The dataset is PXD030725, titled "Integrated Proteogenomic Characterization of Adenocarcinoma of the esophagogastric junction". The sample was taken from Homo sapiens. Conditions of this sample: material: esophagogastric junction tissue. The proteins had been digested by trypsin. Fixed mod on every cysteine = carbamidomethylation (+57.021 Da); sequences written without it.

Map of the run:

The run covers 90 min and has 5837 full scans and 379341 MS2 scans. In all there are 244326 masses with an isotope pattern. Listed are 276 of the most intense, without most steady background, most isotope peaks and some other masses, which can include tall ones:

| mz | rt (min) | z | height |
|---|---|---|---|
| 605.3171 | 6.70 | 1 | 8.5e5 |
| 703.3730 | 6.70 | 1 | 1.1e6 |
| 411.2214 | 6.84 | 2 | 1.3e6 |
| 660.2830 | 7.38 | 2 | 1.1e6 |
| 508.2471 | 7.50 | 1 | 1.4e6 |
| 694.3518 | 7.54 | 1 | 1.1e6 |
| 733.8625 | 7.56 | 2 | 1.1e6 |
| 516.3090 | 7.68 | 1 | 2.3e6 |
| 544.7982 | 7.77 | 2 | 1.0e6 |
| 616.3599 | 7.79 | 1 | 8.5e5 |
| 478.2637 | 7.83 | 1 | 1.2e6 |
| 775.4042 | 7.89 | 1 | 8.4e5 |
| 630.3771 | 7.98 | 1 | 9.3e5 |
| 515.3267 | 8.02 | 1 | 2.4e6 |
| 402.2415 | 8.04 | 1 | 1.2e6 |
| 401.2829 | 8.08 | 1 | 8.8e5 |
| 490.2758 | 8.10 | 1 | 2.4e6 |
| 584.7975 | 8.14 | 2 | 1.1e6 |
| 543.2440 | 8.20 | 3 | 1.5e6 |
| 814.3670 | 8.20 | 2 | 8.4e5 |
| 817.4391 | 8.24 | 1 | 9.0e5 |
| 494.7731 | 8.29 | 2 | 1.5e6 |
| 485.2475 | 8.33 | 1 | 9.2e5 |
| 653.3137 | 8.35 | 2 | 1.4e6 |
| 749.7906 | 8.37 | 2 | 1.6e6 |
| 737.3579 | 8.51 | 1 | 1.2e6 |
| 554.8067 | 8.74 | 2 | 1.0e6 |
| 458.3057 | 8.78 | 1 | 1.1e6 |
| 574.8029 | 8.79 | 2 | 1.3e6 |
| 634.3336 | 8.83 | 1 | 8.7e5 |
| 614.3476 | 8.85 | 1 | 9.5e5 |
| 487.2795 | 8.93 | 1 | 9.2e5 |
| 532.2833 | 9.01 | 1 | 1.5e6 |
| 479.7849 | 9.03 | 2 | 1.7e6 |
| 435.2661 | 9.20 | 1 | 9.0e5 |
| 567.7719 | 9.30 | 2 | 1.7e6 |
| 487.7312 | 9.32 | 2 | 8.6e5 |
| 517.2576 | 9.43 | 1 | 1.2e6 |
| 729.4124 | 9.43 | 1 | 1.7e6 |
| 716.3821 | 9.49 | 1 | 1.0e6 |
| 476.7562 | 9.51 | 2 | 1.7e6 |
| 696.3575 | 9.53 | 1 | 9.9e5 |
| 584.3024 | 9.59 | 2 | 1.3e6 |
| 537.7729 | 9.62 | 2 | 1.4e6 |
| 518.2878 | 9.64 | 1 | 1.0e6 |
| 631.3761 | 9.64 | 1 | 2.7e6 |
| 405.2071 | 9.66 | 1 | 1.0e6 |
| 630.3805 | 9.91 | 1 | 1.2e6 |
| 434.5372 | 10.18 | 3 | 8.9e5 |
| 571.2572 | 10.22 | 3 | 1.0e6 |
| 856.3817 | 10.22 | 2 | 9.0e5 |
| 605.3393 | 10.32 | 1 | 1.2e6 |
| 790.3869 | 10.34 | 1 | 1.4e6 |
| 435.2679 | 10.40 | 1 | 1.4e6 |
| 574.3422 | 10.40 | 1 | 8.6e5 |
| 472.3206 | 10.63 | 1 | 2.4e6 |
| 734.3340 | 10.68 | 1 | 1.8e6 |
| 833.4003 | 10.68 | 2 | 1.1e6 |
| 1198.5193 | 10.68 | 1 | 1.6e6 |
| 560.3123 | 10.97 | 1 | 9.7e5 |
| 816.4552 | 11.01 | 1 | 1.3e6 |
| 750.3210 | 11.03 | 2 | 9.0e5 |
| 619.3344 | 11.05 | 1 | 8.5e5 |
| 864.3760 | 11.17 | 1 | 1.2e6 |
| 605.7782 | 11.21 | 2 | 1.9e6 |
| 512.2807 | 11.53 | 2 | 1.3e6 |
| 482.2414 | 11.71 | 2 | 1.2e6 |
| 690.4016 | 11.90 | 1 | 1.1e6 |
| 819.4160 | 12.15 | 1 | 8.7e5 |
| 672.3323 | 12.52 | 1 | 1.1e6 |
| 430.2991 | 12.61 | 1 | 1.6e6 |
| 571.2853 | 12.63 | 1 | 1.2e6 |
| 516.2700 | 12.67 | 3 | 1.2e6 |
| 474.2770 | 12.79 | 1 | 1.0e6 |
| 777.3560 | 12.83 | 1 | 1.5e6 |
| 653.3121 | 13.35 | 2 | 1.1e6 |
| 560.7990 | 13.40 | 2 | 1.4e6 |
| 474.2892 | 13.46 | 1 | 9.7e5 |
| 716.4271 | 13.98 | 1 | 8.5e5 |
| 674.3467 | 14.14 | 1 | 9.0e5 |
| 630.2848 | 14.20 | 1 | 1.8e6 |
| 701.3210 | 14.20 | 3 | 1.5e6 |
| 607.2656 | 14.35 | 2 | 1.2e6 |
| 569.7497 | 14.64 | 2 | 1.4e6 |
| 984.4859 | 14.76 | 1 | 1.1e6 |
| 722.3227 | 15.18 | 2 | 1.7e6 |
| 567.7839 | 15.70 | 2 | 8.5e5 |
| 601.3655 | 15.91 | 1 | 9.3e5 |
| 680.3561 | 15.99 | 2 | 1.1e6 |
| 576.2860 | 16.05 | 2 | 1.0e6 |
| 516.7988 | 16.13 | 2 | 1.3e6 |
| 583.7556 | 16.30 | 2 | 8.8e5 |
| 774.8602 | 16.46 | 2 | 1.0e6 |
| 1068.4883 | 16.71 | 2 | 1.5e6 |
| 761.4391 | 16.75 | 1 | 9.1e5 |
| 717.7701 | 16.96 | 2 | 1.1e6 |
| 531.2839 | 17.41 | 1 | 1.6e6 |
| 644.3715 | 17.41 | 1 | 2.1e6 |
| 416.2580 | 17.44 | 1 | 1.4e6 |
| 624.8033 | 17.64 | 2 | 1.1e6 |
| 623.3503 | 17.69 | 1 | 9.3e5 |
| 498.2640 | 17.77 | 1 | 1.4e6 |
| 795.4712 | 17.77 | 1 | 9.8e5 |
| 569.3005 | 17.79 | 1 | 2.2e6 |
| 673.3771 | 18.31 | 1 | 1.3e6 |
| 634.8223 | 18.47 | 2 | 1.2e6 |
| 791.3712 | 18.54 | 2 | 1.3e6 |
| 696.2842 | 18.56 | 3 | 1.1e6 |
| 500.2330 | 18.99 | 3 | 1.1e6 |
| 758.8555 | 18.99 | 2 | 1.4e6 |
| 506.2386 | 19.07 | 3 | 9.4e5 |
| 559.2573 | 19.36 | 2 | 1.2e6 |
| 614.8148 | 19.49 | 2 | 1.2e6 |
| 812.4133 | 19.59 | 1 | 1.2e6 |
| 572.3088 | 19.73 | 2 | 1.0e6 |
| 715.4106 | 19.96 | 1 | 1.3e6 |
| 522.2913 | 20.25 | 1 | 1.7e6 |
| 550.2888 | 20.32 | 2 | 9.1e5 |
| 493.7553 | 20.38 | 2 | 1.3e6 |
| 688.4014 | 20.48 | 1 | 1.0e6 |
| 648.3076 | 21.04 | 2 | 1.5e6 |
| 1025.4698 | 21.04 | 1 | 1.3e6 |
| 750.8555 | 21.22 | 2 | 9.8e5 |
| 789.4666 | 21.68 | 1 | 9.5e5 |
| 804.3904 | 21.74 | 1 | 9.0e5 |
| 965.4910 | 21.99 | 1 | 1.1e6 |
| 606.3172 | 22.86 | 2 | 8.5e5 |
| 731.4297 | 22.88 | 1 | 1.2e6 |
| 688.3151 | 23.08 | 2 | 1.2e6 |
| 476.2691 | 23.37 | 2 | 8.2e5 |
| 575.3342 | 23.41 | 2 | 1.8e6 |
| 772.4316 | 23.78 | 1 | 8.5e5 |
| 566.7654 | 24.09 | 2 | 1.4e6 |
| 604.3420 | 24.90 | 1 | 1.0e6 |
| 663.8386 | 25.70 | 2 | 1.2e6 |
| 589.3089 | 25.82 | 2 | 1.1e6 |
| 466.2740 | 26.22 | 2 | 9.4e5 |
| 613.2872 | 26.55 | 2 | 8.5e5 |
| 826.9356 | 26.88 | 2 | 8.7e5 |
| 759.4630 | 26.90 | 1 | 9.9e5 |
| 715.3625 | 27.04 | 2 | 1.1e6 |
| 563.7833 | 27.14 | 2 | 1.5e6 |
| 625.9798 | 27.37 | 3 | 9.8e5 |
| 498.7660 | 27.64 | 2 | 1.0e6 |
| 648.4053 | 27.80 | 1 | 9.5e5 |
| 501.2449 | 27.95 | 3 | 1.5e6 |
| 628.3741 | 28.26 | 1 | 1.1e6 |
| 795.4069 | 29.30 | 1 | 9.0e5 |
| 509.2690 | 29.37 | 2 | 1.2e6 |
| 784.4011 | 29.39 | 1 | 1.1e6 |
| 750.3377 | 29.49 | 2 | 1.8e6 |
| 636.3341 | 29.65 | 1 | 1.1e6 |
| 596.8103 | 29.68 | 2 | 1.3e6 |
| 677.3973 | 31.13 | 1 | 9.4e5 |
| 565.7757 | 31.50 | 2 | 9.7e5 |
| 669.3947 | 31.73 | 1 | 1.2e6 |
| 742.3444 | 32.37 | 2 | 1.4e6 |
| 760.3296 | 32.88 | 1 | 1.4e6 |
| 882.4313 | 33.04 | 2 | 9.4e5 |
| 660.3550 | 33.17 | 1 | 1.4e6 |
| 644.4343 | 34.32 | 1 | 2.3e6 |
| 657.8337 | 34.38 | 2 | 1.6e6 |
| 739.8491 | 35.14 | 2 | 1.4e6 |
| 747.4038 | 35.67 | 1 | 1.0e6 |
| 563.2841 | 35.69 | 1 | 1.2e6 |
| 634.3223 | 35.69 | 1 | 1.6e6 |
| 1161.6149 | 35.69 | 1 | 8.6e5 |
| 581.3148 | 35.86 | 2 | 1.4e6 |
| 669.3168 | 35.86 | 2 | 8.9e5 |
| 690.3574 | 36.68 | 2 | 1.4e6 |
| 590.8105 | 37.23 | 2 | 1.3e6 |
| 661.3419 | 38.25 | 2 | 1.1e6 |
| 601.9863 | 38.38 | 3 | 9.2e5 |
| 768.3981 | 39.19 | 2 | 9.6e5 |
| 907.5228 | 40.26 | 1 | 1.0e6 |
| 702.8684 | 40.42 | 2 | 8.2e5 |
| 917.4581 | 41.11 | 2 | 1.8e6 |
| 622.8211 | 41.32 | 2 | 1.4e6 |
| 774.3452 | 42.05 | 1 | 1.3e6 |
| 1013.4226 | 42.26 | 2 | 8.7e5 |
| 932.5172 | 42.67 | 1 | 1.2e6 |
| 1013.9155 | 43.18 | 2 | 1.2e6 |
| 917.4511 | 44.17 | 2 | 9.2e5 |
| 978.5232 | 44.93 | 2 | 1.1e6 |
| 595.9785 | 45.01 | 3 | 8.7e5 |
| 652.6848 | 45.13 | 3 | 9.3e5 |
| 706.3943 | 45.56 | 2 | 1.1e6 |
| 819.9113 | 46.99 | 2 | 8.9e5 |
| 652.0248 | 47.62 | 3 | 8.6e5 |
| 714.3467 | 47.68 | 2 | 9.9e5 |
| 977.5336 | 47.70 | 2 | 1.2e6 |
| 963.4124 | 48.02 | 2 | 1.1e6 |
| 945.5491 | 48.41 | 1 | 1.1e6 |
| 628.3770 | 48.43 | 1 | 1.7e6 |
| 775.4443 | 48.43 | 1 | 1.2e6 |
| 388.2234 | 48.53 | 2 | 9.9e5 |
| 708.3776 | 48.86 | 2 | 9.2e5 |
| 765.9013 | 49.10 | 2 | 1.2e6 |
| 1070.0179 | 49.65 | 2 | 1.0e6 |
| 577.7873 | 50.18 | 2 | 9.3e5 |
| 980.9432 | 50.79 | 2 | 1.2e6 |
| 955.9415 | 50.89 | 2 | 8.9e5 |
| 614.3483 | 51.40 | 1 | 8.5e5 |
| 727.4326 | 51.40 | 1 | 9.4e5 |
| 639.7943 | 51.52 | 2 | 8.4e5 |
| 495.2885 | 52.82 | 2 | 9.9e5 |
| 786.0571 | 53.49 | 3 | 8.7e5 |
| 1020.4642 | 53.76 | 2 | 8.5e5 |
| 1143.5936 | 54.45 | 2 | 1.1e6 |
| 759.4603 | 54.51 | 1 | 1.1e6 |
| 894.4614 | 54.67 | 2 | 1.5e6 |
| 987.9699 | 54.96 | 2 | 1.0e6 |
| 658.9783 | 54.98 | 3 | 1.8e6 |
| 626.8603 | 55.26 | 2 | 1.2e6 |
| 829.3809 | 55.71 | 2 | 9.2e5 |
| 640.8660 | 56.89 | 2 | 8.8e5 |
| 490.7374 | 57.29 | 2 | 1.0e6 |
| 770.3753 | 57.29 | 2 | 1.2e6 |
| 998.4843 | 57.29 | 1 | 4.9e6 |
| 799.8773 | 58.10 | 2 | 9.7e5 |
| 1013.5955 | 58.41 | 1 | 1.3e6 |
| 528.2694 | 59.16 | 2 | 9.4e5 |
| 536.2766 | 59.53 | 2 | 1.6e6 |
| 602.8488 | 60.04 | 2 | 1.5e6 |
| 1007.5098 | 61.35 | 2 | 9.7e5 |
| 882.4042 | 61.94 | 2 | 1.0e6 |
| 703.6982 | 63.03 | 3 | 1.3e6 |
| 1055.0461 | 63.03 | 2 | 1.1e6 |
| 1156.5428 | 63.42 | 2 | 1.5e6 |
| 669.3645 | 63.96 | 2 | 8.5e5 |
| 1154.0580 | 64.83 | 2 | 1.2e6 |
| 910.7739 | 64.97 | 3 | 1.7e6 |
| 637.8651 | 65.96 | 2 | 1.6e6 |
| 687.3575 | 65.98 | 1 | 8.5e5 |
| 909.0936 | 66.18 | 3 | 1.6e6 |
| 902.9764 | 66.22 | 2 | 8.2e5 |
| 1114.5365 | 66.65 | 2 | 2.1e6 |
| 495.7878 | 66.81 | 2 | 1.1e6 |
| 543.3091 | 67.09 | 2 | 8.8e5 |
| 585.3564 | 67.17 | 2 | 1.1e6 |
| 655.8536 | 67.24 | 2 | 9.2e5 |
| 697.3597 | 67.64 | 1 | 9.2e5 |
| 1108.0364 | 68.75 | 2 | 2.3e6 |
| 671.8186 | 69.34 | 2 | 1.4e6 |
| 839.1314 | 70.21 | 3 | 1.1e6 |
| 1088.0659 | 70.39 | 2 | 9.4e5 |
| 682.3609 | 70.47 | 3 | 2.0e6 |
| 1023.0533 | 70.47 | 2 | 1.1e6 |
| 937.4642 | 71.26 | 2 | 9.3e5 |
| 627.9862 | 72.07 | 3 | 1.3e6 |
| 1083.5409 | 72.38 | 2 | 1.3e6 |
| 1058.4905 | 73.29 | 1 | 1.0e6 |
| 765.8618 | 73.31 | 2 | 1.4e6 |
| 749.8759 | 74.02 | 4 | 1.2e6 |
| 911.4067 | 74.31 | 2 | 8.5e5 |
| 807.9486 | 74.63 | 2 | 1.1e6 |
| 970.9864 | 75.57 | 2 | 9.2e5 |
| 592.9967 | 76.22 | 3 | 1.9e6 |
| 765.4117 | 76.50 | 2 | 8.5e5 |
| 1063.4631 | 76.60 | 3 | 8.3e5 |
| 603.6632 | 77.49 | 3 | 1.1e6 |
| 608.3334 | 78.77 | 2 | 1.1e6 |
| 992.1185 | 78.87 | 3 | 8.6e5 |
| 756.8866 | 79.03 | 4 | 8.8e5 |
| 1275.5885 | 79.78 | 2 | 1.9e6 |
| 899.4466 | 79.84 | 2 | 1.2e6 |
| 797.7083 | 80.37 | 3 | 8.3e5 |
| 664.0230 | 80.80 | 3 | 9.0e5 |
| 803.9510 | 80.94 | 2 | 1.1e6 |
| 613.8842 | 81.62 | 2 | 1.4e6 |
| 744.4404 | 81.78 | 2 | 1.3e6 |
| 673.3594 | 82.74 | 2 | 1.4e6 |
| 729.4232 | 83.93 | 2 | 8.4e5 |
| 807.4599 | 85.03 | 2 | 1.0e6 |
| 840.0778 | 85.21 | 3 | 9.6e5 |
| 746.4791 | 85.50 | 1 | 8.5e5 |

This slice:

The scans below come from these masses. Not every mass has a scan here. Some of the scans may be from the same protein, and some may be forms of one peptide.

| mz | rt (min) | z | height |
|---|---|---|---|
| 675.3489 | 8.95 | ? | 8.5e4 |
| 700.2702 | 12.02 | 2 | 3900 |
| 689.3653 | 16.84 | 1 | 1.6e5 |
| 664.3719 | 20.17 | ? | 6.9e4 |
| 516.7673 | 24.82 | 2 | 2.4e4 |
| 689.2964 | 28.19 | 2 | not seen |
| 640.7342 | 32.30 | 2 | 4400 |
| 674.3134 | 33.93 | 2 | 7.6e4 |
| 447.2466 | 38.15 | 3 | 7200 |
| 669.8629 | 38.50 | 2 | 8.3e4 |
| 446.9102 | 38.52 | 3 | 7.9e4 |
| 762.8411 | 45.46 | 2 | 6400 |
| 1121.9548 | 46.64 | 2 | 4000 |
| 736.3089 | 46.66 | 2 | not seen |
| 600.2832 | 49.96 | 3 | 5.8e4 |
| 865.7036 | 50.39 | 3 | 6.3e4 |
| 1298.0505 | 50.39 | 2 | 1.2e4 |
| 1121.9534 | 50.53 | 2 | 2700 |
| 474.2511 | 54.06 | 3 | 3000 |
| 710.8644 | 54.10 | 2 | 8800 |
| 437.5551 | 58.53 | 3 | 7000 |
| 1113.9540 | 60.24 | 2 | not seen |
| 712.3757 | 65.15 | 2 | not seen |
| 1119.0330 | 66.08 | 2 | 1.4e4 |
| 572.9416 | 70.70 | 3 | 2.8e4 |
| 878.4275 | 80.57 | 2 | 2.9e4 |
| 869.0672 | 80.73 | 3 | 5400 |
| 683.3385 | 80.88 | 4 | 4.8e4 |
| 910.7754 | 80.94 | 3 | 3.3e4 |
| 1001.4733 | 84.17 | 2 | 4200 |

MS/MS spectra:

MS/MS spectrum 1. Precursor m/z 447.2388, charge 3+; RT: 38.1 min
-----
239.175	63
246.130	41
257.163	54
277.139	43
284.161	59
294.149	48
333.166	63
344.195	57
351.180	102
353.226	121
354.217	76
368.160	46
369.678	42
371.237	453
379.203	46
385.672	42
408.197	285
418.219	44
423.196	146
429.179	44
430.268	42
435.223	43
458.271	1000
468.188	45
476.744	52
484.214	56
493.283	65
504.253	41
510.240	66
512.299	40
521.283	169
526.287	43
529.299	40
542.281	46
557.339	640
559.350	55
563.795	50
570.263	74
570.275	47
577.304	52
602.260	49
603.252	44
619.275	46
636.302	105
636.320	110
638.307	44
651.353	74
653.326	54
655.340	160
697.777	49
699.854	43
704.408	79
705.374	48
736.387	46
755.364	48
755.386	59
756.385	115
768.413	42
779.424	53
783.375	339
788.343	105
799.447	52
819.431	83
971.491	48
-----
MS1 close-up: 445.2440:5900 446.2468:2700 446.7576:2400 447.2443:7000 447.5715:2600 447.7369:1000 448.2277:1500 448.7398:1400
Possible peptides:
#1 NVHGIN(+0.98)FVSPVR (near certain, 99%)
Protein: Dipeptidyl peptidase 1 (CTSC, P53634)
Annotation:
ion	m/z
y4	458.271
y5	557.339
y3	371.237
b7	783.375
b4	408.197
b5	521.283
int HGIN(+0.98)	423.196
y3-H2O	353.226
b6	636.302
b3	351.180
y7	819.431
y6	704.408
y3-NH3	354.217
a5	493.283
b3-H2O	333.166
int VSP	284.161
y6-NH3 2+	344.195
y2-NH3	257.163
y10 2+	563.795
b6-NH3	619.275
b5-NH3	504.253

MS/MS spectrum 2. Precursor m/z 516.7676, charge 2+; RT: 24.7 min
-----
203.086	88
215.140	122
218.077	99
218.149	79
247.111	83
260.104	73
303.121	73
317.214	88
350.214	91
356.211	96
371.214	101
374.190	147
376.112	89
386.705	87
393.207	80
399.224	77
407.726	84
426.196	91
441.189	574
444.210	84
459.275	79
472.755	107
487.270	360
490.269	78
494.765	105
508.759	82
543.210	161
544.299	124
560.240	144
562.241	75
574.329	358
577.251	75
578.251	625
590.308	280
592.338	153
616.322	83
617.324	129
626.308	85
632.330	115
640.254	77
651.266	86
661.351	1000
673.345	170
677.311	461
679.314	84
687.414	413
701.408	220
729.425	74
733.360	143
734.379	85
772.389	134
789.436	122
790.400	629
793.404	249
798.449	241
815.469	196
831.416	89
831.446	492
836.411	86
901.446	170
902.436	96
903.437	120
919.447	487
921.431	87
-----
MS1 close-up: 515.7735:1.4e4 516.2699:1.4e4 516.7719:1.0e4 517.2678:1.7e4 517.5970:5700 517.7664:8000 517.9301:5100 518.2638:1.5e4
Possible peptides:
#1 LELVHHGPM (near certain, 99%)
Protein: Dipeptidyl peptidase 1 (CTSC, P53634)
Annotation:
ion	m/z
y7	790.400
y5	578.251
y4	441.189
y8	919.447
y6	677.311
b5-H2O	574.329
y8-H2O	901.446
b5	592.338
int VHH	374.190
a2	215.140
b3	356.211
int LVH	350.214
y2	247.111

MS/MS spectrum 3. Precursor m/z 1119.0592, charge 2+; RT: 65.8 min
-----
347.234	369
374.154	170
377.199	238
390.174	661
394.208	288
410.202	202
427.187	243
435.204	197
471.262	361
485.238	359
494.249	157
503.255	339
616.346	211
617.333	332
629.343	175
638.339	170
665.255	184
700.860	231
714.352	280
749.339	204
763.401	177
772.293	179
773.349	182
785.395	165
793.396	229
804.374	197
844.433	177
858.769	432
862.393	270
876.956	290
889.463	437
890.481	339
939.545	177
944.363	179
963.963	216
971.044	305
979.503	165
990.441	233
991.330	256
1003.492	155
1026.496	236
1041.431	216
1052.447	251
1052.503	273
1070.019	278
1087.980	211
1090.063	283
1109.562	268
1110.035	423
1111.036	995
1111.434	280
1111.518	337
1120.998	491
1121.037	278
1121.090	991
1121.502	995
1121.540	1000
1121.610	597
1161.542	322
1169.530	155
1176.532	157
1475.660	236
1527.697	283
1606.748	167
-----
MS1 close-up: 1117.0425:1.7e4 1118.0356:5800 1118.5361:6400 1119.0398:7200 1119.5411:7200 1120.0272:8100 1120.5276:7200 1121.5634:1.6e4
Possible peptides:
#1 QNFLLFDMTTHPVTNTTEK (very likely, 90%)
Protein: Golgi phosphoprotein 3-like (GOLPH3L, Q9H4A5)
Annotation:
ion	m/z
b3	390.174
y8	889.463
prec-H2O 2+	1110.035
b4-H2O	485.238
b4	503.255
b13-NH3	1527.697
b12-H2O 2+	714.352
y10-H2O	1109.562
y3	377.199
y9	1026.496
b5	616.346
b6	763.401

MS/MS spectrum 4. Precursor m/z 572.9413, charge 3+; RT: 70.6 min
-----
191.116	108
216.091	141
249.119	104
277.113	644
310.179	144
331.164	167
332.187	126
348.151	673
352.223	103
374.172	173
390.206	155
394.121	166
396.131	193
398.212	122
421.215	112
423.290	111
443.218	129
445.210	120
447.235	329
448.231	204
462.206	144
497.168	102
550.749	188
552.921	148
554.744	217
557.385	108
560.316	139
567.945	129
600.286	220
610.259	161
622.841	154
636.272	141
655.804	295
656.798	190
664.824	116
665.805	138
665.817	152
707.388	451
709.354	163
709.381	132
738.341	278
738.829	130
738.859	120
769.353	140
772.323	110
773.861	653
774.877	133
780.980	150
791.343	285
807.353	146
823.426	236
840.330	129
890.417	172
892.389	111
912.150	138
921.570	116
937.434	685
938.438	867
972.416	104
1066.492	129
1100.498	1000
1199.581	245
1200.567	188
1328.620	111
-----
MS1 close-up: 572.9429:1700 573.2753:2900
Possible peptides:
#1 AVAFEVYDDFLHYK (near certain, 99%)
Protein: Dipeptidyl peptidase 1 (CTSC, P53634)
Annotation:
ion	m/z
y8	1100.498
y7	937.434
int AFE	348.151
y12 2+	773.861
y5	707.388
y3	447.235
y10-H2O 2+	655.804
y11 2+	738.341
y9	1199.581
y9 2+	600.286
y8 2+	550.749
int YDD	394.121
y2	310.179
y4	560.316
y10 2+	664.824
y10	1328.620

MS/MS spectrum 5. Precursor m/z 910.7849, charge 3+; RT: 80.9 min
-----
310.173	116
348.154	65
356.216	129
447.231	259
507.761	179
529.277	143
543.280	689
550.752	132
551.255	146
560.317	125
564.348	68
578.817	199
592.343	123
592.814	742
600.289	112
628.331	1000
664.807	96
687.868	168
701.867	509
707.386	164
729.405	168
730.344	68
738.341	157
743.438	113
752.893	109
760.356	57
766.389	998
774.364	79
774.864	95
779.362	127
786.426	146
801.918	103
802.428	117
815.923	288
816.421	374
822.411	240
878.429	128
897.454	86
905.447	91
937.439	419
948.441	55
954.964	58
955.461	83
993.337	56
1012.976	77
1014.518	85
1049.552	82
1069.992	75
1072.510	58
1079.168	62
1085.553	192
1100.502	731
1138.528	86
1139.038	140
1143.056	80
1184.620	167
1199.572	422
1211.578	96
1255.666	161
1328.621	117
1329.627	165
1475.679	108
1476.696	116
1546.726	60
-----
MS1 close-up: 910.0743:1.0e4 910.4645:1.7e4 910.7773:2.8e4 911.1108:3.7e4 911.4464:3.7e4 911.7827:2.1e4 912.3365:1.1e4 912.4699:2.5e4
Relative to scan 4, the neutral mass is about 1013.53 Da heavier. Shared peaks include that scan's y5, y7, y8, y8 2+, y9, y9 2+, y10 and y11 2+.
Possible peptides:
#1 LELVHHGPMAVAFEVYDDFLHYK (near certain, 99%)
Protein: Dipeptidyl peptidase 1 (CTSC, P53634)
Annotation:
ion	m/z
b12 2+	628.331
b14 2+	766.389
b11 2+	592.814
y8	1100.502
b10 2+	543.280
b13 2+	701.867
y9	1199.572
y7	937.439
b15 2+ iso1	816.421
b15 2+	815.923
y3	447.231
y6	822.411
b10	1085.553
b9 2+	507.761
b6	729.405
b11	1184.620
y10 iso1	1329.627
y5	707.386
b12	1255.666
y11 2+	738.341
y8 2+ iso1	551.255
b7	786.426
y19 2+ iso1	1139.038
y8 2+	550.752
b3	356.216
y4	560.317
b5	592.343
y10	1328.621
y2	310.173
y9 2+	600.289
y11	1475.679
y10 2+	664.807
y19 2+	1138.528
b16 2+	897.454
b9	1014.518
b17 2+ iso1	955.461
y18 2+	1069.992
a5	564.348
int AFE	348.154
y12	1546.726
b17 2+	954.964

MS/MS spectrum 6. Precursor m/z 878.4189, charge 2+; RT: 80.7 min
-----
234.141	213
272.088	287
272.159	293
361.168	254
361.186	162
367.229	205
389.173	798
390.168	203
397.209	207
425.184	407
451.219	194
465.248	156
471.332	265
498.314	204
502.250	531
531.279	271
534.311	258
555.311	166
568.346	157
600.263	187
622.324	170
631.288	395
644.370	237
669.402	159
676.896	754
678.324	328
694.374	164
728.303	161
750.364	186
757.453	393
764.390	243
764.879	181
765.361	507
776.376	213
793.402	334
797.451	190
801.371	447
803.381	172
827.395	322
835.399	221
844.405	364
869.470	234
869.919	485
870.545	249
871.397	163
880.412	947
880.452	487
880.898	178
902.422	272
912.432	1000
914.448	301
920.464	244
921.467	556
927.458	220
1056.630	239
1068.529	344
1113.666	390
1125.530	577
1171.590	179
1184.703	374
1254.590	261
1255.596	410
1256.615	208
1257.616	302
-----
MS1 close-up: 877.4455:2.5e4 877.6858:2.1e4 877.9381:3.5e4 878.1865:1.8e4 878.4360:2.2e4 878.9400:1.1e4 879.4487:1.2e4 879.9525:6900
Possible peptides:
#1 SSDVLENVFSSLTDDK (likely, 80%)
Protein: Golgi phosphoprotein 3-like (GOLPH3L, Q9H4A5), if the peptide is right
Annotation:
ion	m/z
y8	912.432
b4	389.173
y10	1125.530
b5	502.250
y7	765.361
prec-NH3 2+	869.919
b6	631.288
b8	844.405
y6	678.324
b3-H2O	272.088
y11	1254.590
int NVF	361.186
b7-NH3	728.303

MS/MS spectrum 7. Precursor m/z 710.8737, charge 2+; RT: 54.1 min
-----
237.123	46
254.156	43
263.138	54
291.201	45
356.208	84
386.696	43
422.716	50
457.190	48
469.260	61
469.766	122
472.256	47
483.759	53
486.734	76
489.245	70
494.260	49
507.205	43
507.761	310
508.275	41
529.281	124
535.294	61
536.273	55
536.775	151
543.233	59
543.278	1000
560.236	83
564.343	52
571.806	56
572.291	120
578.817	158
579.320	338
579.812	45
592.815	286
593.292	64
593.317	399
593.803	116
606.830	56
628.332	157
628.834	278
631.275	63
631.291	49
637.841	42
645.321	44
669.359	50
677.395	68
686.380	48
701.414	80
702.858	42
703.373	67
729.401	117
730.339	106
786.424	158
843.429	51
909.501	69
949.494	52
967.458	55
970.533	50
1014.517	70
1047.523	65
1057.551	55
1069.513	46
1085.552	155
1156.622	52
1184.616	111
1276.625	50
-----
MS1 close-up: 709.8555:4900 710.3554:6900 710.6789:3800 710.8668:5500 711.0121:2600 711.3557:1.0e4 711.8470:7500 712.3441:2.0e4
Compared with scan 5, this peptide measures about 1309.60 Da lighter. The peaks in common include scan 5's b7, b9, b9 2+, b10, b10 2+, b11, b11 2+ and b12 2+. Moved by the same mass: that scan's y12 to 237.123 (y2 here).
Possible peptides:
#1 LELVHHGPMAVAF (near certain, 99%)
Protein: Dipeptidyl peptidase 1 (CTSC, P53634)
Annotation:
ion	m/z
b10 2+	543.278
b11 2+ iso1	593.317
b9 2+	507.761
b11 2+	592.815
b7	786.424
b12 2+	628.332
b10	1085.552
b6	729.401
b11	1184.616
b9	1014.517
a10	1057.551
a11	1156.622
y2	237.123
y12-H2O 2+	645.321

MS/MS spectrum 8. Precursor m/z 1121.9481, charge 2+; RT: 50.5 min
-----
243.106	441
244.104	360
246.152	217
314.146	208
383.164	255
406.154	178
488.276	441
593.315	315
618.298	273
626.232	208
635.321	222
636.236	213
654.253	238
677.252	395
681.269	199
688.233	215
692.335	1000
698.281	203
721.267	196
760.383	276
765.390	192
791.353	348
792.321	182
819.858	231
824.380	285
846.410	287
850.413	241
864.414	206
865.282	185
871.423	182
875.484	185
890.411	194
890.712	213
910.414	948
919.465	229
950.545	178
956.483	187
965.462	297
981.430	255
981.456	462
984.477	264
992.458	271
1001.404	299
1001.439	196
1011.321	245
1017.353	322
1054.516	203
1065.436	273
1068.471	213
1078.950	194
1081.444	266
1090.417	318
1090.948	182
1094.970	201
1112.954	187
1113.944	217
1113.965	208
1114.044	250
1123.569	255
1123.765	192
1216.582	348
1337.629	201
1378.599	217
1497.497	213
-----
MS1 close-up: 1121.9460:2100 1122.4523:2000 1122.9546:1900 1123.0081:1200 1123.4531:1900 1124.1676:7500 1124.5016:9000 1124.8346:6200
Possible peptides:
#1 NQASCGSCYSFASMGM(+15.99)LEAR (very likely, 90%)
Protein: Dipeptidyl peptidase 1 (CTSC, P53634)
Annotation:
ion	m/z
y6	692.335
y8	910.414
y9	981.456
b2	243.106
y4	488.276
y8-CH4SO	846.410
y5-NH3	618.298
b4-H2O	383.164
b9-NH3	1011.321
y5	635.321
y2	246.152
y12	1378.599
b7-NH3	688.233
b3	314.146
prec-H2O 2+	1112.954
b8	865.282

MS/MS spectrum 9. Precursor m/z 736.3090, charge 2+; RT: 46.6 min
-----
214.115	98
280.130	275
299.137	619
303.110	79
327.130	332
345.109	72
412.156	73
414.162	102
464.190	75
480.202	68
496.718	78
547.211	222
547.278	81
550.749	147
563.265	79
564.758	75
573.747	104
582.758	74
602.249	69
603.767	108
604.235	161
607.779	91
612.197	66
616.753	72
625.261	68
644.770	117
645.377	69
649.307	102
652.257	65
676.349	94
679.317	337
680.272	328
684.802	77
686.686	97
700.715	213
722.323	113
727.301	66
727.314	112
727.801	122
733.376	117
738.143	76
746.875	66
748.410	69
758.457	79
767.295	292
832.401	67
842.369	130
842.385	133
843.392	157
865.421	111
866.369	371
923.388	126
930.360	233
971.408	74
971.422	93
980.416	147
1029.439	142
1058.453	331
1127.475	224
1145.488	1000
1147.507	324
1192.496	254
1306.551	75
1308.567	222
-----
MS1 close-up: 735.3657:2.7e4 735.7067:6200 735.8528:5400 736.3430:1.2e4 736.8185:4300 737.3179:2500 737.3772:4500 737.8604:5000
Possible peptides:
#1 YYSSEYHYVGGF (near certain, 99%)
Protein: Dipeptidyl peptidase 1 (CTSC, P53634)
Annotation:
ion	m/z
y10	1145.488
a2	299.137
y6	679.317
b2	327.130
y9	1058.453
y3	280.130
b9	1192.496
b7	930.360
y10-H2O	1127.475
y11	1308.567
b8 2+	547.211
y7	842.385
prec-NH3 2+	727.801
b11-H2O 2+	644.770
b3	414.162
y8	971.422
int YHY	464.190
b11	1306.551
b10 2+	625.261
prec-H2O 2+	727.301

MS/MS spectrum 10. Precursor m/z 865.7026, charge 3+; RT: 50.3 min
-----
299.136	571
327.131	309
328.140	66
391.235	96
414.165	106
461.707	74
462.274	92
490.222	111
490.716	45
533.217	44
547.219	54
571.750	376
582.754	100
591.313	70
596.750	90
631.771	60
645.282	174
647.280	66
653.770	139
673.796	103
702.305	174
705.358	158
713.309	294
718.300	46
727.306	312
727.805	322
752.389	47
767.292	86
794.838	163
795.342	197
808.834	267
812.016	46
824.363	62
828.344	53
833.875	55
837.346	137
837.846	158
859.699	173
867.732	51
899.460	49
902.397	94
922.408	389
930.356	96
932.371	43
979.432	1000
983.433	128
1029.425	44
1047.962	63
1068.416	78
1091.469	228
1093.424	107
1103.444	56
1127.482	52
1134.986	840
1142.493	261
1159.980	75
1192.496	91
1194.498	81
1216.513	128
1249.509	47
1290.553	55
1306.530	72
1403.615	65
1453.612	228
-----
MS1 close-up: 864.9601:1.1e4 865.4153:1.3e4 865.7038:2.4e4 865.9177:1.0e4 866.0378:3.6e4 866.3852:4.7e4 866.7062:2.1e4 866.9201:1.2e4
Against scan 9, this peptide measures about 1123.48 Da heavier. The peaks in common include that scan's b2, b3, b7, b8 2+, b9 and b11. Moved by the same mass: scan 9's y3 to 1403.615 (y13 here).
Possible peptides:
#1 YYSSEYHYVGGFYGGCNEALMK (near certain, 99%)
Protein: Dipeptidyl peptidase 1 (CTSC, P53634)
Annotation:
ion	m/z
y9	979.432
y20 2+	1134.986
a2	299.136
y8	922.408
y10 2+	571.750
b12 2+ iso1	727.805
b12 2+	727.306
b2	327.131
b13 2+	808.834
y10	1142.493
y19 2+	1091.469
b12	1453.612
y13 2+	702.305
y11 2+	645.282
prec-H2O 3+	859.699
b14 2+ iso1	837.846
y6	705.358
b11 2+	653.770
b14 2+	837.346
y17 2+	983.433
y21 2+	1216.513
y9 2+	490.222
b8	1093.424
b3	414.165
y12 2+	673.796
b7	930.356
y3	391.235
y4	462.274
b9	1192.496
b9 2+	596.750
y8 2+	461.707
b11	1306.530
y5	591.313
y13	1403.615
y18 2+	1047.962
y15-H2O 2+	824.363
b8 2+	547.219
b14-H2O 2+	828.344
b10	1249.509
b12-H2O 2+	718.300

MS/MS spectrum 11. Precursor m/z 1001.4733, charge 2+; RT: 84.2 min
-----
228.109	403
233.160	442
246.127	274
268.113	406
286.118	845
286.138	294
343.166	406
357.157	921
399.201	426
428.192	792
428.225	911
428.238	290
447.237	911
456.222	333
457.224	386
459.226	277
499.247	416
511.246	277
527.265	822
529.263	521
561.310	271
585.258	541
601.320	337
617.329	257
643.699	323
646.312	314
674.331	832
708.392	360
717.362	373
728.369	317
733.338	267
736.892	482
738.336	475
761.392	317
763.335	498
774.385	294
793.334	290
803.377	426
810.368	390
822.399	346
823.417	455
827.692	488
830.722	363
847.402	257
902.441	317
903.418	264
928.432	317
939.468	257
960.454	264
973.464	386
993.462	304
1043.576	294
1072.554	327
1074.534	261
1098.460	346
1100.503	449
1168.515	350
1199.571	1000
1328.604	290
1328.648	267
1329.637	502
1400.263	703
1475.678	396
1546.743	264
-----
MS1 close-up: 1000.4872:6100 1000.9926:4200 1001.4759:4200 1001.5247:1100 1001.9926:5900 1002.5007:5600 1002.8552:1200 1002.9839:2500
Compared with scan 4, this peptide measures about 285.13 Da heavier. The peaks in common include that scan's y3, y8, y9, y10 and y11 2+.
Possible peptides:
#1 GPMAVAFEVYDDFLHYK (near certain, 99%)
Protein: Dipeptidyl peptidase 1 (CTSC, P53634)
Annotation:
ion	m/z
y9	1199.571
b4	357.157
y3	447.237
b3	286.118
b7	674.331
b6	527.265
y11 2+	738.336
y8	1100.503
b8	803.377
b3-H2O	268.113
y11	1475.678
y6	822.399
b5	456.222
b9	902.441
b16 2+	928.432
y10	1328.604
y12	1546.743

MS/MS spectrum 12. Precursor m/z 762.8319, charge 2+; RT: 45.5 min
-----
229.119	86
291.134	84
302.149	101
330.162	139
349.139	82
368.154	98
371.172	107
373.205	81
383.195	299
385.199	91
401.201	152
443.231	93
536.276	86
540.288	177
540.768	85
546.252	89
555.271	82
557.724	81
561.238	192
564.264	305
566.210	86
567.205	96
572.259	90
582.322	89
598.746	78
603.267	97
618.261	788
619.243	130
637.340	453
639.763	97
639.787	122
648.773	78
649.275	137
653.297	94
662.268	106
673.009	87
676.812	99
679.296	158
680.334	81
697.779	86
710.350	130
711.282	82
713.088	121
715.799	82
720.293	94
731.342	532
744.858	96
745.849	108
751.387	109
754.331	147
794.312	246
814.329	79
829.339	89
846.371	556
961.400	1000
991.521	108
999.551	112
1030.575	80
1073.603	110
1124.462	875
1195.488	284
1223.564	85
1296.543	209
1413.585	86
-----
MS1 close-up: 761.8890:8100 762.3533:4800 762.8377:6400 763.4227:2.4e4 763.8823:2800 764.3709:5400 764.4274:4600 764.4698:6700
Possible peptides:
#1 LDTAYDDLGNSGHF (near certain, 99%)
Protein: Dipeptidyl peptidase 1 (CTSC, P53634)
Annotation:
ion	m/z
y9	961.400
y10	1124.462
y6	618.261
y8	846.371
y7	731.342
b5	564.264
b4-H2O	383.195
y11	1195.488
b7	794.312
y12	1296.543
y5	561.238
b6	679.296
b4	401.201
b3	330.162
y12-H2O 2+	639.763
b5-H2O	546.252
y8-NH3	829.339
b2	229.119
y13-NH3 2+	697.779
a4	373.205
y12 2+	648.773

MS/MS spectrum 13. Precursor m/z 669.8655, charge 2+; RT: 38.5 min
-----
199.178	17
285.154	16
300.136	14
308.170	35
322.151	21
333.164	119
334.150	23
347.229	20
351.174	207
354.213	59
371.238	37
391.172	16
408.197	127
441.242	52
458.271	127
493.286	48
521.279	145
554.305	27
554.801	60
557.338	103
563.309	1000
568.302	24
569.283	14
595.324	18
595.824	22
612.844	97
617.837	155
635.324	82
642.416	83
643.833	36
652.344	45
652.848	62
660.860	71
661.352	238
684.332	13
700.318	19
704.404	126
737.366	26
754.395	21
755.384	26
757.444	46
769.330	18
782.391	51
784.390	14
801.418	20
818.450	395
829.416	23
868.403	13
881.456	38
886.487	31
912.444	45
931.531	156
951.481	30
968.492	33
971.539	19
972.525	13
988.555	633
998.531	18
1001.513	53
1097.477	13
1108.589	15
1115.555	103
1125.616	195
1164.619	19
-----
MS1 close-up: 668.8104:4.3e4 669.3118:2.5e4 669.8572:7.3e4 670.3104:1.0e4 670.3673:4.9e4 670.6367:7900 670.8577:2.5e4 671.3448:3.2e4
Compared with scan 1, this peptide measures about 0.98 Da lighter. Recurring here: scan 1's b3, b4, b5, y3, y4, y5 and y6. Moved by the same mass, divided by the ion's charge: that scan's b6 to 635.324, b7 to 782.391, y7 to 818.450, y10 2+ to 563.309.
Possible peptides:
#1 NVHGINFVSPVR (near certain, 99%)
Protein: Dipeptidyl peptidase 1 (CTSC, P53634)
Annotation:
ion	m/z
y10 2+	563.309
y9	988.555
y7	818.450
prec-NH3 2+	661.352
b3	351.174
y10	1125.616
y8	931.531
b5	521.279
b4	408.197
y4	458.271
y6	704.404
b3-H2O	333.164
y5	557.338
y11 2+	612.844
b6	635.324
prec-H2O 2+	660.860
y10-NH3 2+	554.801
y3-NH3	354.213
b7	782.391
a5	493.286
b8	881.456
y3	371.238
int HGI	308.170
b9	968.492
y10-H2O 2+	554.305
b3-NH3	334.150
a7	754.395
y7-NH3	801.418
b11	1164.619
b4-NH3	391.172
int GIN	285.154
y10-NH3	1108.589

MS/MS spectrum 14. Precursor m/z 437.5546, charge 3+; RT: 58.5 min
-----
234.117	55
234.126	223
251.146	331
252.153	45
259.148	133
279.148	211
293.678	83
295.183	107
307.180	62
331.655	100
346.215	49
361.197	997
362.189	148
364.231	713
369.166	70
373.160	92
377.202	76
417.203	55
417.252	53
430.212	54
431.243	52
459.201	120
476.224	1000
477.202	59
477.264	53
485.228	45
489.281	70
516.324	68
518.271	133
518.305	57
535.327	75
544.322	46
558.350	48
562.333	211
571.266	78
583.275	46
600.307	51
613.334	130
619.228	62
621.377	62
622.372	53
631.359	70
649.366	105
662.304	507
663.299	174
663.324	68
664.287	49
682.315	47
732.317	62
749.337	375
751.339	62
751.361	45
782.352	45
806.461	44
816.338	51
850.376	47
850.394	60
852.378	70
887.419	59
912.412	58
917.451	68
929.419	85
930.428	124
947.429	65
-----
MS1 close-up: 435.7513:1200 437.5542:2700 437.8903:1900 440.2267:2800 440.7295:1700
Possible peptides:
#1 LHLPTSWDWR (near certain, 99%)
Protein: Dipeptidyl peptidase 1 (CTSC, P53634)
Annotation:
ion	m/z
y3	476.224
y2	361.197
b3	364.231
y4	662.304
y5	749.337
b2	251.146
b5	562.333
y3-NH3	459.201
b6	649.366
y4 2+	331.655
y7-H2O	929.419
b6-H2O	631.359
y7	947.429
y5-NH3	732.317
y6	850.376
b5-H2O	544.322

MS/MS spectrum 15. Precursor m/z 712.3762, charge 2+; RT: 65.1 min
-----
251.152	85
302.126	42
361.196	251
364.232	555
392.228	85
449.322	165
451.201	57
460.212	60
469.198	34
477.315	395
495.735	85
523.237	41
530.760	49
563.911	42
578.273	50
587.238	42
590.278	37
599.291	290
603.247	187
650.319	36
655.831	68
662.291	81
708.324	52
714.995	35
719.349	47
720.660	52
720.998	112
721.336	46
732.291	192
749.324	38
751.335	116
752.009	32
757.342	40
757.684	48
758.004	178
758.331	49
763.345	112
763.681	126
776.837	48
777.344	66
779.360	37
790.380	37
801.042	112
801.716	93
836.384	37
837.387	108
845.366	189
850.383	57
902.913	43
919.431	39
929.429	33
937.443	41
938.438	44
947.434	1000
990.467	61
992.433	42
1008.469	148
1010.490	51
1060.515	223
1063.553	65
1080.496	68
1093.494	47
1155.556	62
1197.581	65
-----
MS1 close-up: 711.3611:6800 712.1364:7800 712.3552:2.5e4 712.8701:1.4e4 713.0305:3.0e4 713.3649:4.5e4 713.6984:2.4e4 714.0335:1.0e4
Against scan 14, this peptide measures about 113.10 Da heavier. Recurring here: scan 14's y2, y4, y5, y6 and y7. Shifted by that mass: that scan's b3 to 477.315 (b4 here).
Possible peptides:
#1 ILHLPTSWDWR (near certain, 99%)
Protein: Dipeptidyl peptidase 1 (CTSC, P53634)
Annotation:
ion	m/z
y7	947.434
b3	364.232
b4	477.315
y9 2+	599.291
y2	361.196
y8	1060.515
a4	449.322
y4	662.291
y10 2+	655.831
b9	1063.553
y9	1197.581
y6	850.383
y8 2+	530.760
y5	749.324
y9-H2O 2+	590.278
y7-H2O	929.429

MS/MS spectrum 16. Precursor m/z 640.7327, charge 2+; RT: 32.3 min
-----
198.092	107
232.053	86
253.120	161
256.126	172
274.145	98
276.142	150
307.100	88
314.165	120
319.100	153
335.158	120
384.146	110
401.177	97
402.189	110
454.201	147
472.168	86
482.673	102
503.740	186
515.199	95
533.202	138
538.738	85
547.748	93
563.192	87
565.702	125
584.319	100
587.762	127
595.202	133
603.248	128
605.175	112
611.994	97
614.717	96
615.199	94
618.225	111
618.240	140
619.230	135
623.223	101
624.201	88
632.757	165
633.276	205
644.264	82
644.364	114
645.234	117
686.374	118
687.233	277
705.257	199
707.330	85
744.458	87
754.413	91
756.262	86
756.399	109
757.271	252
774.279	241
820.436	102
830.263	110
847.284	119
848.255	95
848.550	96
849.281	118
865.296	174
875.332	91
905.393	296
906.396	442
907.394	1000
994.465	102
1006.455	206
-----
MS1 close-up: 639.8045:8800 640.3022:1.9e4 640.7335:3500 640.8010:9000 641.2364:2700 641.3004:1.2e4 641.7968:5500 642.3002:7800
Possible peptides:
#1 NQASCGSCYSF (likely, 80%)
Protein: Dipeptidyl peptidase 1 (CTSC, P53634), if the peptide is right
Annotation:
ion	m/z
b7	705.257
b8	865.296
y2	253.120
b8-H2O	847.284
y5-H2O	645.234
b6	618.225
b4-NH3	384.146
b4	401.177
b8-NH3	848.255

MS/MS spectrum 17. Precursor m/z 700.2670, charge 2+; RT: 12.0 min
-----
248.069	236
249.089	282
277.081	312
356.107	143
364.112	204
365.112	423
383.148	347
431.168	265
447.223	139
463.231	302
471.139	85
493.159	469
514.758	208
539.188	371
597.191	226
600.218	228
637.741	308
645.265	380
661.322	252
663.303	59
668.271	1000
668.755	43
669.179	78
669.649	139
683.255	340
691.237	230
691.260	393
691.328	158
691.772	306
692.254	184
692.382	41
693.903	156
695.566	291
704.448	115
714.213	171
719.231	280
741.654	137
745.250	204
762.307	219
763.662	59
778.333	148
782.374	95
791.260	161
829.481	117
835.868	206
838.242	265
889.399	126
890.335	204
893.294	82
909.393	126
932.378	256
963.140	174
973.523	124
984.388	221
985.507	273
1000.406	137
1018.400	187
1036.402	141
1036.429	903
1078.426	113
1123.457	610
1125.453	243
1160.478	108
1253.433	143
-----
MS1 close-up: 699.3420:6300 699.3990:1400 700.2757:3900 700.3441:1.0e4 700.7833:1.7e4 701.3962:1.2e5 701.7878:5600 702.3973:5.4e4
Possible peptides:
#1 M(+15.99)ESEEDSNWEK (near certain, 99%)
Protein: Golgi phosphoprotein 3-like (GOLPH3L, Q9H4A5)
Annotation:
ion	m/z
prec-CH4SO 2+	668.271
y8	1036.429
y9	1123.457
b4	493.159
prec-H2O 2+	691.260
b2	277.081
a2	249.089
b6-H2O	719.231
b3	364.112
y7-NH3	890.335
y8-H2O	1018.400
y6	778.333
b10	1253.433
y5	663.303

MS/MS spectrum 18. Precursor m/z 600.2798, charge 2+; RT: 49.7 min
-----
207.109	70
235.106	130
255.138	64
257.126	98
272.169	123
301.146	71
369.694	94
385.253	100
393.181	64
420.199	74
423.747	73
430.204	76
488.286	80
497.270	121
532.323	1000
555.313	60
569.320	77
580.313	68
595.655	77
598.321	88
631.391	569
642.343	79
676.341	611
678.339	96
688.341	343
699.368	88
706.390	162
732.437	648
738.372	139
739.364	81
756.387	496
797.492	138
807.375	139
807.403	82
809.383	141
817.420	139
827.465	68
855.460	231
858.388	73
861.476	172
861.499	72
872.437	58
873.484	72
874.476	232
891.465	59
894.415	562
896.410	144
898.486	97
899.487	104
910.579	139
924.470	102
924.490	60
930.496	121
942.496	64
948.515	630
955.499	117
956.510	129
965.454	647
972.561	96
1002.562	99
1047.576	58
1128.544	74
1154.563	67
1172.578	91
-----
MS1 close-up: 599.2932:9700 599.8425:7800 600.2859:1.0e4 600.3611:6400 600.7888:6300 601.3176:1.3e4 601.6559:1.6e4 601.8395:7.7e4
Possible peptides:
#1 SFASMGMLEAR (near certain, 99%)
Protein: Dipeptidyl peptidase 1 (CTSC, P53634)
Annotation:
ion	m/z
y9	965.454
y6	676.341
y8	894.415
y7	807.375
b2	235.106
y4	488.286
a2	207.109
b4	393.181

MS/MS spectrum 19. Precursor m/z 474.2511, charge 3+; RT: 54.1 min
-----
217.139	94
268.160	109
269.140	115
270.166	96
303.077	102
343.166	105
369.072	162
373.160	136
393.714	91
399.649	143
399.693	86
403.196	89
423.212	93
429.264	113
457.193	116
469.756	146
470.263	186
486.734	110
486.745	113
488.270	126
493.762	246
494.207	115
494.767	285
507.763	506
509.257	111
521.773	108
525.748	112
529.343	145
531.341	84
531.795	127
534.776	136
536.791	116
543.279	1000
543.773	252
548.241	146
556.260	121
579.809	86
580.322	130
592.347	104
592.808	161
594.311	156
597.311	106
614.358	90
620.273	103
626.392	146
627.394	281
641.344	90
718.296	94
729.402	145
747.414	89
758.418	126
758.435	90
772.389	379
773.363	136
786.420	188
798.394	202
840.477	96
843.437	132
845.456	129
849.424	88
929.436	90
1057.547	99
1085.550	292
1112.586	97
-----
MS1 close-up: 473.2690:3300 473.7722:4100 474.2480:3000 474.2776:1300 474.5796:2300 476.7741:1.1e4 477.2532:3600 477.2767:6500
The same neutral mass as scan 7, at another charge and at about the same time. Shared peaks include scan 7's b6, b7, b9 2+, b10, b10 2+ and b11 2+.
Possible peptides:
#1 LELVHHGPMAVAF (very likely, 95%)
Protein: Dipeptidyl peptidase 1 (CTSC, P53634)
Annotation:
ion	m/z
b10 2+	543.279
b9 2+	507.763
b10	1085.550
b7	786.420
b11 2+	592.808
b6	729.402
b5	592.347
b7 2+	393.714

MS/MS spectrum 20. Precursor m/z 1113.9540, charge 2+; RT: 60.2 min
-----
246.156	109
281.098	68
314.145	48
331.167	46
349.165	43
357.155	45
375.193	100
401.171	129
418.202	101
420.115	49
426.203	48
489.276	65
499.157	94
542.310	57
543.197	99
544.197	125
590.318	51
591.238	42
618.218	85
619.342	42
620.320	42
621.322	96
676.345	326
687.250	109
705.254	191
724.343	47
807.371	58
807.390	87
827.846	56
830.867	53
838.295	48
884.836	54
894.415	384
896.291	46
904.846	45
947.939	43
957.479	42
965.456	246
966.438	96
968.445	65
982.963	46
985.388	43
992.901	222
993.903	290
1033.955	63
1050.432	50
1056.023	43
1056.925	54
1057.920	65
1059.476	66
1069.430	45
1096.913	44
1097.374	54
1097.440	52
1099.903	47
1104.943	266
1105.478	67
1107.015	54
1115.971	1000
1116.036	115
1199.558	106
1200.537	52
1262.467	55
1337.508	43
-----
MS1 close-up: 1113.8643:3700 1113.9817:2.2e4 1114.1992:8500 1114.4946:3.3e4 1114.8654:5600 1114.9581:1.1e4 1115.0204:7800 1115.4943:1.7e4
Against scan 8, this peptide measures about 15.99 Da lighter. Shared peaks include that scan's b3 and y2. Moved by the same mass: that scan's y6 to 676.345, y8 to 894.415, y9 to 965.456.
Possible peptides:
#1 NQASCGSCYSFASMGMLEAR (near certain, 99%)
Protein: Dipeptidyl peptidase 1 (CTSC, P53634)
Annotation:
ion	m/z
y8	894.415
y6	676.345
prec-H2O 2+	1104.943
y9	965.456
y18 2+	992.901
b7	705.254
b4	401.171
y2	246.156
b7-H2O	687.250
y11	1199.558
y3	375.193
b5-H2O	543.197
y7	807.390
b6	618.218
b11	1262.467
y19 2+	1056.925
b10-H2O	1097.374
b3	314.145

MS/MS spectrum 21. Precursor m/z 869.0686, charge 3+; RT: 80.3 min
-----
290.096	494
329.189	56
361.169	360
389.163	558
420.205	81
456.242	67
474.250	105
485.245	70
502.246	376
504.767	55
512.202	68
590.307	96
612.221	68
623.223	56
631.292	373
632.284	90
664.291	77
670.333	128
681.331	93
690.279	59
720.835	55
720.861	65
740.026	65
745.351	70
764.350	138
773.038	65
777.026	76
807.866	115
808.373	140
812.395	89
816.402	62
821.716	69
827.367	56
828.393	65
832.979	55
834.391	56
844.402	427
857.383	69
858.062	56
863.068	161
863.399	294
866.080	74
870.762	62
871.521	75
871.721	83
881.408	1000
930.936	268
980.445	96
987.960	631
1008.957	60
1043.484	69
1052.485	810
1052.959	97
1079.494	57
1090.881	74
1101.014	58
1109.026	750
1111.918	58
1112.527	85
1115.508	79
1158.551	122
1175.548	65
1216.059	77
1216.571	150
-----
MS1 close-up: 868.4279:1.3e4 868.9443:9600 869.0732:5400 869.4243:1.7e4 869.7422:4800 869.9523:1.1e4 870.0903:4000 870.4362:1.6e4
Possible peptides:
#1 SSDVLENVFSSLTDDKYDVAMNR (near certain, 99%)
Protein: Golgi phosphoprotein 3-like (GOLPH3L, Q9H4A5)
Annotation:
ion	m/z
y15 2+	881.408
y18 2+	1052.485
y19 2+	1109.026
y17 2+	987.960
b4	389.163
b3	290.096
b8	844.402
b5	502.246
b6	631.292
a4	361.169
prec-NH3 3+	863.399
y16 2+	930.936
prec-H2O 3+	863.068
b22 2+ iso1	1216.571
y14 2+ iso1	808.373
y13 2+	764.350
y20 2+	1158.551
y14 2+	807.866
a5	474.250
y5	590.307
y3	420.205
y11 2+	664.291
b22 2+	1216.059
b7	745.351
y18-H2O 2+	1043.484
int VLEN	456.242
a8	816.402
b8-NH3	827.367
y12 2+	720.835

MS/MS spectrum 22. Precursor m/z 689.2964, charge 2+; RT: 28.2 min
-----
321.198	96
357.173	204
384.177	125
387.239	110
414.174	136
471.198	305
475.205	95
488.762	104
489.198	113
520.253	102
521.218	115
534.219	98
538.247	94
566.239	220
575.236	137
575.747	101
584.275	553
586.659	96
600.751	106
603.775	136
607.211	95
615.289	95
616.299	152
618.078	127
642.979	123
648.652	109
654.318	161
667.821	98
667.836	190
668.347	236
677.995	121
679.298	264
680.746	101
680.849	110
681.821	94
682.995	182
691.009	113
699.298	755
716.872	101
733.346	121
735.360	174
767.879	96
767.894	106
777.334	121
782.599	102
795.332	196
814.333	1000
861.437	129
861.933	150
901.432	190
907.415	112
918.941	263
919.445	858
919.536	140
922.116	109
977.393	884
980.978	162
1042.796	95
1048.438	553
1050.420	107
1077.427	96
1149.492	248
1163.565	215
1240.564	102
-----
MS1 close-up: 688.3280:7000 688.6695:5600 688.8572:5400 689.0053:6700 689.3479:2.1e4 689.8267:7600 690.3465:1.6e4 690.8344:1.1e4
Against scan 12, this peptide measures about 147.07 Da lighter. Recurring here: that scan's b6. Moved by the same mass: scan 12's y5 to 414.174 (y4 here), y6 to 471.198 (y5 here), y7 to 584.275 (y6 here), y8 to 699.298 (y7 here), y9 to 814.333 (y8 here).
Possible peptides:
#1 LDTAYDDLGNSGH (near certain, 99%)
Protein: Dipeptidyl peptidase 1 (CTSC, P53634)
Annotation:
ion	m/z
y8	814.333
y9	977.393
y7	699.298
y10	1048.438
y6	584.275
y5	471.198
b6	679.298
y11	1149.492
y11-H2O 2+	566.239
y11 2+	575.236
y4	414.174
y9 2+	489.198
b8	907.415

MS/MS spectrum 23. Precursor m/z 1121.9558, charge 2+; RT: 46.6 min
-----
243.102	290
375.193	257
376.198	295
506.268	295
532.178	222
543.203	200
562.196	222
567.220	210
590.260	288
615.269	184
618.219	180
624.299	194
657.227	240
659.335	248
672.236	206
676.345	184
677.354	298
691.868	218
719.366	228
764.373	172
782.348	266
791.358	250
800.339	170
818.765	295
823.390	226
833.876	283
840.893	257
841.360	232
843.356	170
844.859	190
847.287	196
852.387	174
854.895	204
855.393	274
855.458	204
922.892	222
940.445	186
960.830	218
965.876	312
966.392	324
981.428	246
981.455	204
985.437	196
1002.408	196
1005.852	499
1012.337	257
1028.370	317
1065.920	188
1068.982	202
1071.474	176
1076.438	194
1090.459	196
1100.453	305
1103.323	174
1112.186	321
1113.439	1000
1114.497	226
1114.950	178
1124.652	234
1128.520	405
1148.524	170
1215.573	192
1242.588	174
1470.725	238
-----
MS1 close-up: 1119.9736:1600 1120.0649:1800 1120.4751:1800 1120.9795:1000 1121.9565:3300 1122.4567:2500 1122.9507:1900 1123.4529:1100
Compared with scan 20, the neutral mass is about 16.00 Da heavier. Recurring here: that scan's b6, y3 and y6. Moved by the same mass: scan 20's y7 to 823.390, y9 to 981.455, y11 to 1215.573.
Possible peptides:
#1 NQASCGSCYSFASM(+15.99)GMLEAR (very likely, 85%)
#2 NQASCGSCYSFASMGM(+15.99)LEAR (long shot, 5%)
Same sequence; the site is what is uncertain.
Protein: Dipeptidyl peptidase 1 (CTSC, P53634)
Annotation, assuming the first:
ion	m/z
prec-NH3 2+	1113.439
y10	1128.520
b9	1028.370
y3	375.193
y7	823.390
y9	981.455
b5-H2O	543.203
b8-H2O	847.287
y11	1215.573
y6	676.345
b6	618.219

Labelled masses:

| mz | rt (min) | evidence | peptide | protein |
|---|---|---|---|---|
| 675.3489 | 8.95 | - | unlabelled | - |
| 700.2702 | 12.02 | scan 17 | M(+15.99)ESEEDSNWEK | GOLPH3L |
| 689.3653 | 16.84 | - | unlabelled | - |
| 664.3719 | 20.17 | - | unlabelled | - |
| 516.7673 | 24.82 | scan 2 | LELVHHGPM | CTSC |
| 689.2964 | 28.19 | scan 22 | LDTAYDDLGNSGH | CTSC |
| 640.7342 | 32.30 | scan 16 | NQASCGSCYSF (uncertain) | CTSC, if the peptide is right |
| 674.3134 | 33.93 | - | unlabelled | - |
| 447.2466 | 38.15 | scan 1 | NVHGIN(+0.98)FVSPVR | CTSC |
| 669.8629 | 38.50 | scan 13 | NVHGINFVSPVR | CTSC |
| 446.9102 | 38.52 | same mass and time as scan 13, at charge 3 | NVHGINFVSPVR | CTSC |
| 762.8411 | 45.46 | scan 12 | LDTAYDDLGNSGHF | CTSC |
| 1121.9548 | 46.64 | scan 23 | NQASCGSCYSFASM(+15.99)GMLEAR (site uncertain) | CTSC |
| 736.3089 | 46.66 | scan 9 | YYSSEYHYVGGF | CTSC |
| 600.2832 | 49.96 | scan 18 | SFASMGMLEAR | CTSC |
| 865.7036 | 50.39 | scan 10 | YYSSEYHYVGGFYGGCNEALMK | CTSC |
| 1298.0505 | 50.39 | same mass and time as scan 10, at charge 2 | YYSSEYHYVGGFYGGCNEALMK | CTSC |
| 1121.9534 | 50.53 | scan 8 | NQASCGSCYSFASMGM(+15.99)LEAR | CTSC |
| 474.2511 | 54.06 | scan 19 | LELVHHGPMAVAF | CTSC |
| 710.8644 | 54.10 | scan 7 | LELVHHGPMAVAF | CTSC |
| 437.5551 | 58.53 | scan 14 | LHLPTSWDWR | CTSC |
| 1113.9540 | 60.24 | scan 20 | NQASCGSCYSFASMGMLEAR | CTSC |
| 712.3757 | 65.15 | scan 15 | ILHLPTSWDWR | CTSC |
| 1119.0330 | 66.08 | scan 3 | QNFLLFDMTTHPVTNTTEK | GOLPH3L |
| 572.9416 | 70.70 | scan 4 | AVAFEVYDDFLHYK | CTSC |
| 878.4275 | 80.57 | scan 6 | SSDVLENVFSSLTDDK (uncertain) | GOLPH3L, if the peptide is right |
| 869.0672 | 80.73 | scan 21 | SSDVLENVFSSLTDDKYDVAMNR | GOLPH3L |
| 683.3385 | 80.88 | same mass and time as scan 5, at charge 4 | LELVHHGPMAVAFEVYDDFLHYK | CTSC |
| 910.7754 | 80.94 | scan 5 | LELVHHGPMAVAFEVYDDFLHYK | CTSC |
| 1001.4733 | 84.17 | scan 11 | GPMAVAFEVYDDFLHYK | CTSC |

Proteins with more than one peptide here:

- Scans 1, 2, 4, 5, 7, 8, 9, 10, 11, 12, 13, 14, 15, 18, 19, 20, 22 and 23: 14 peptides of Dipeptidyl peptidase 1 (CTSC, P53634). These scans cover residues 71-84, 228-270 and 340-384 of its 463 residues. Scan 16 may belong here too.
- Scans 3, 17 and 21: 3 peptides of Golgi phosphoprotein 3-like (GOLPH3L, Q9H4A5). These scans cover residues 21-31, 178-196 and 231-253 of its 285 residues. Scan 6 may belong here too.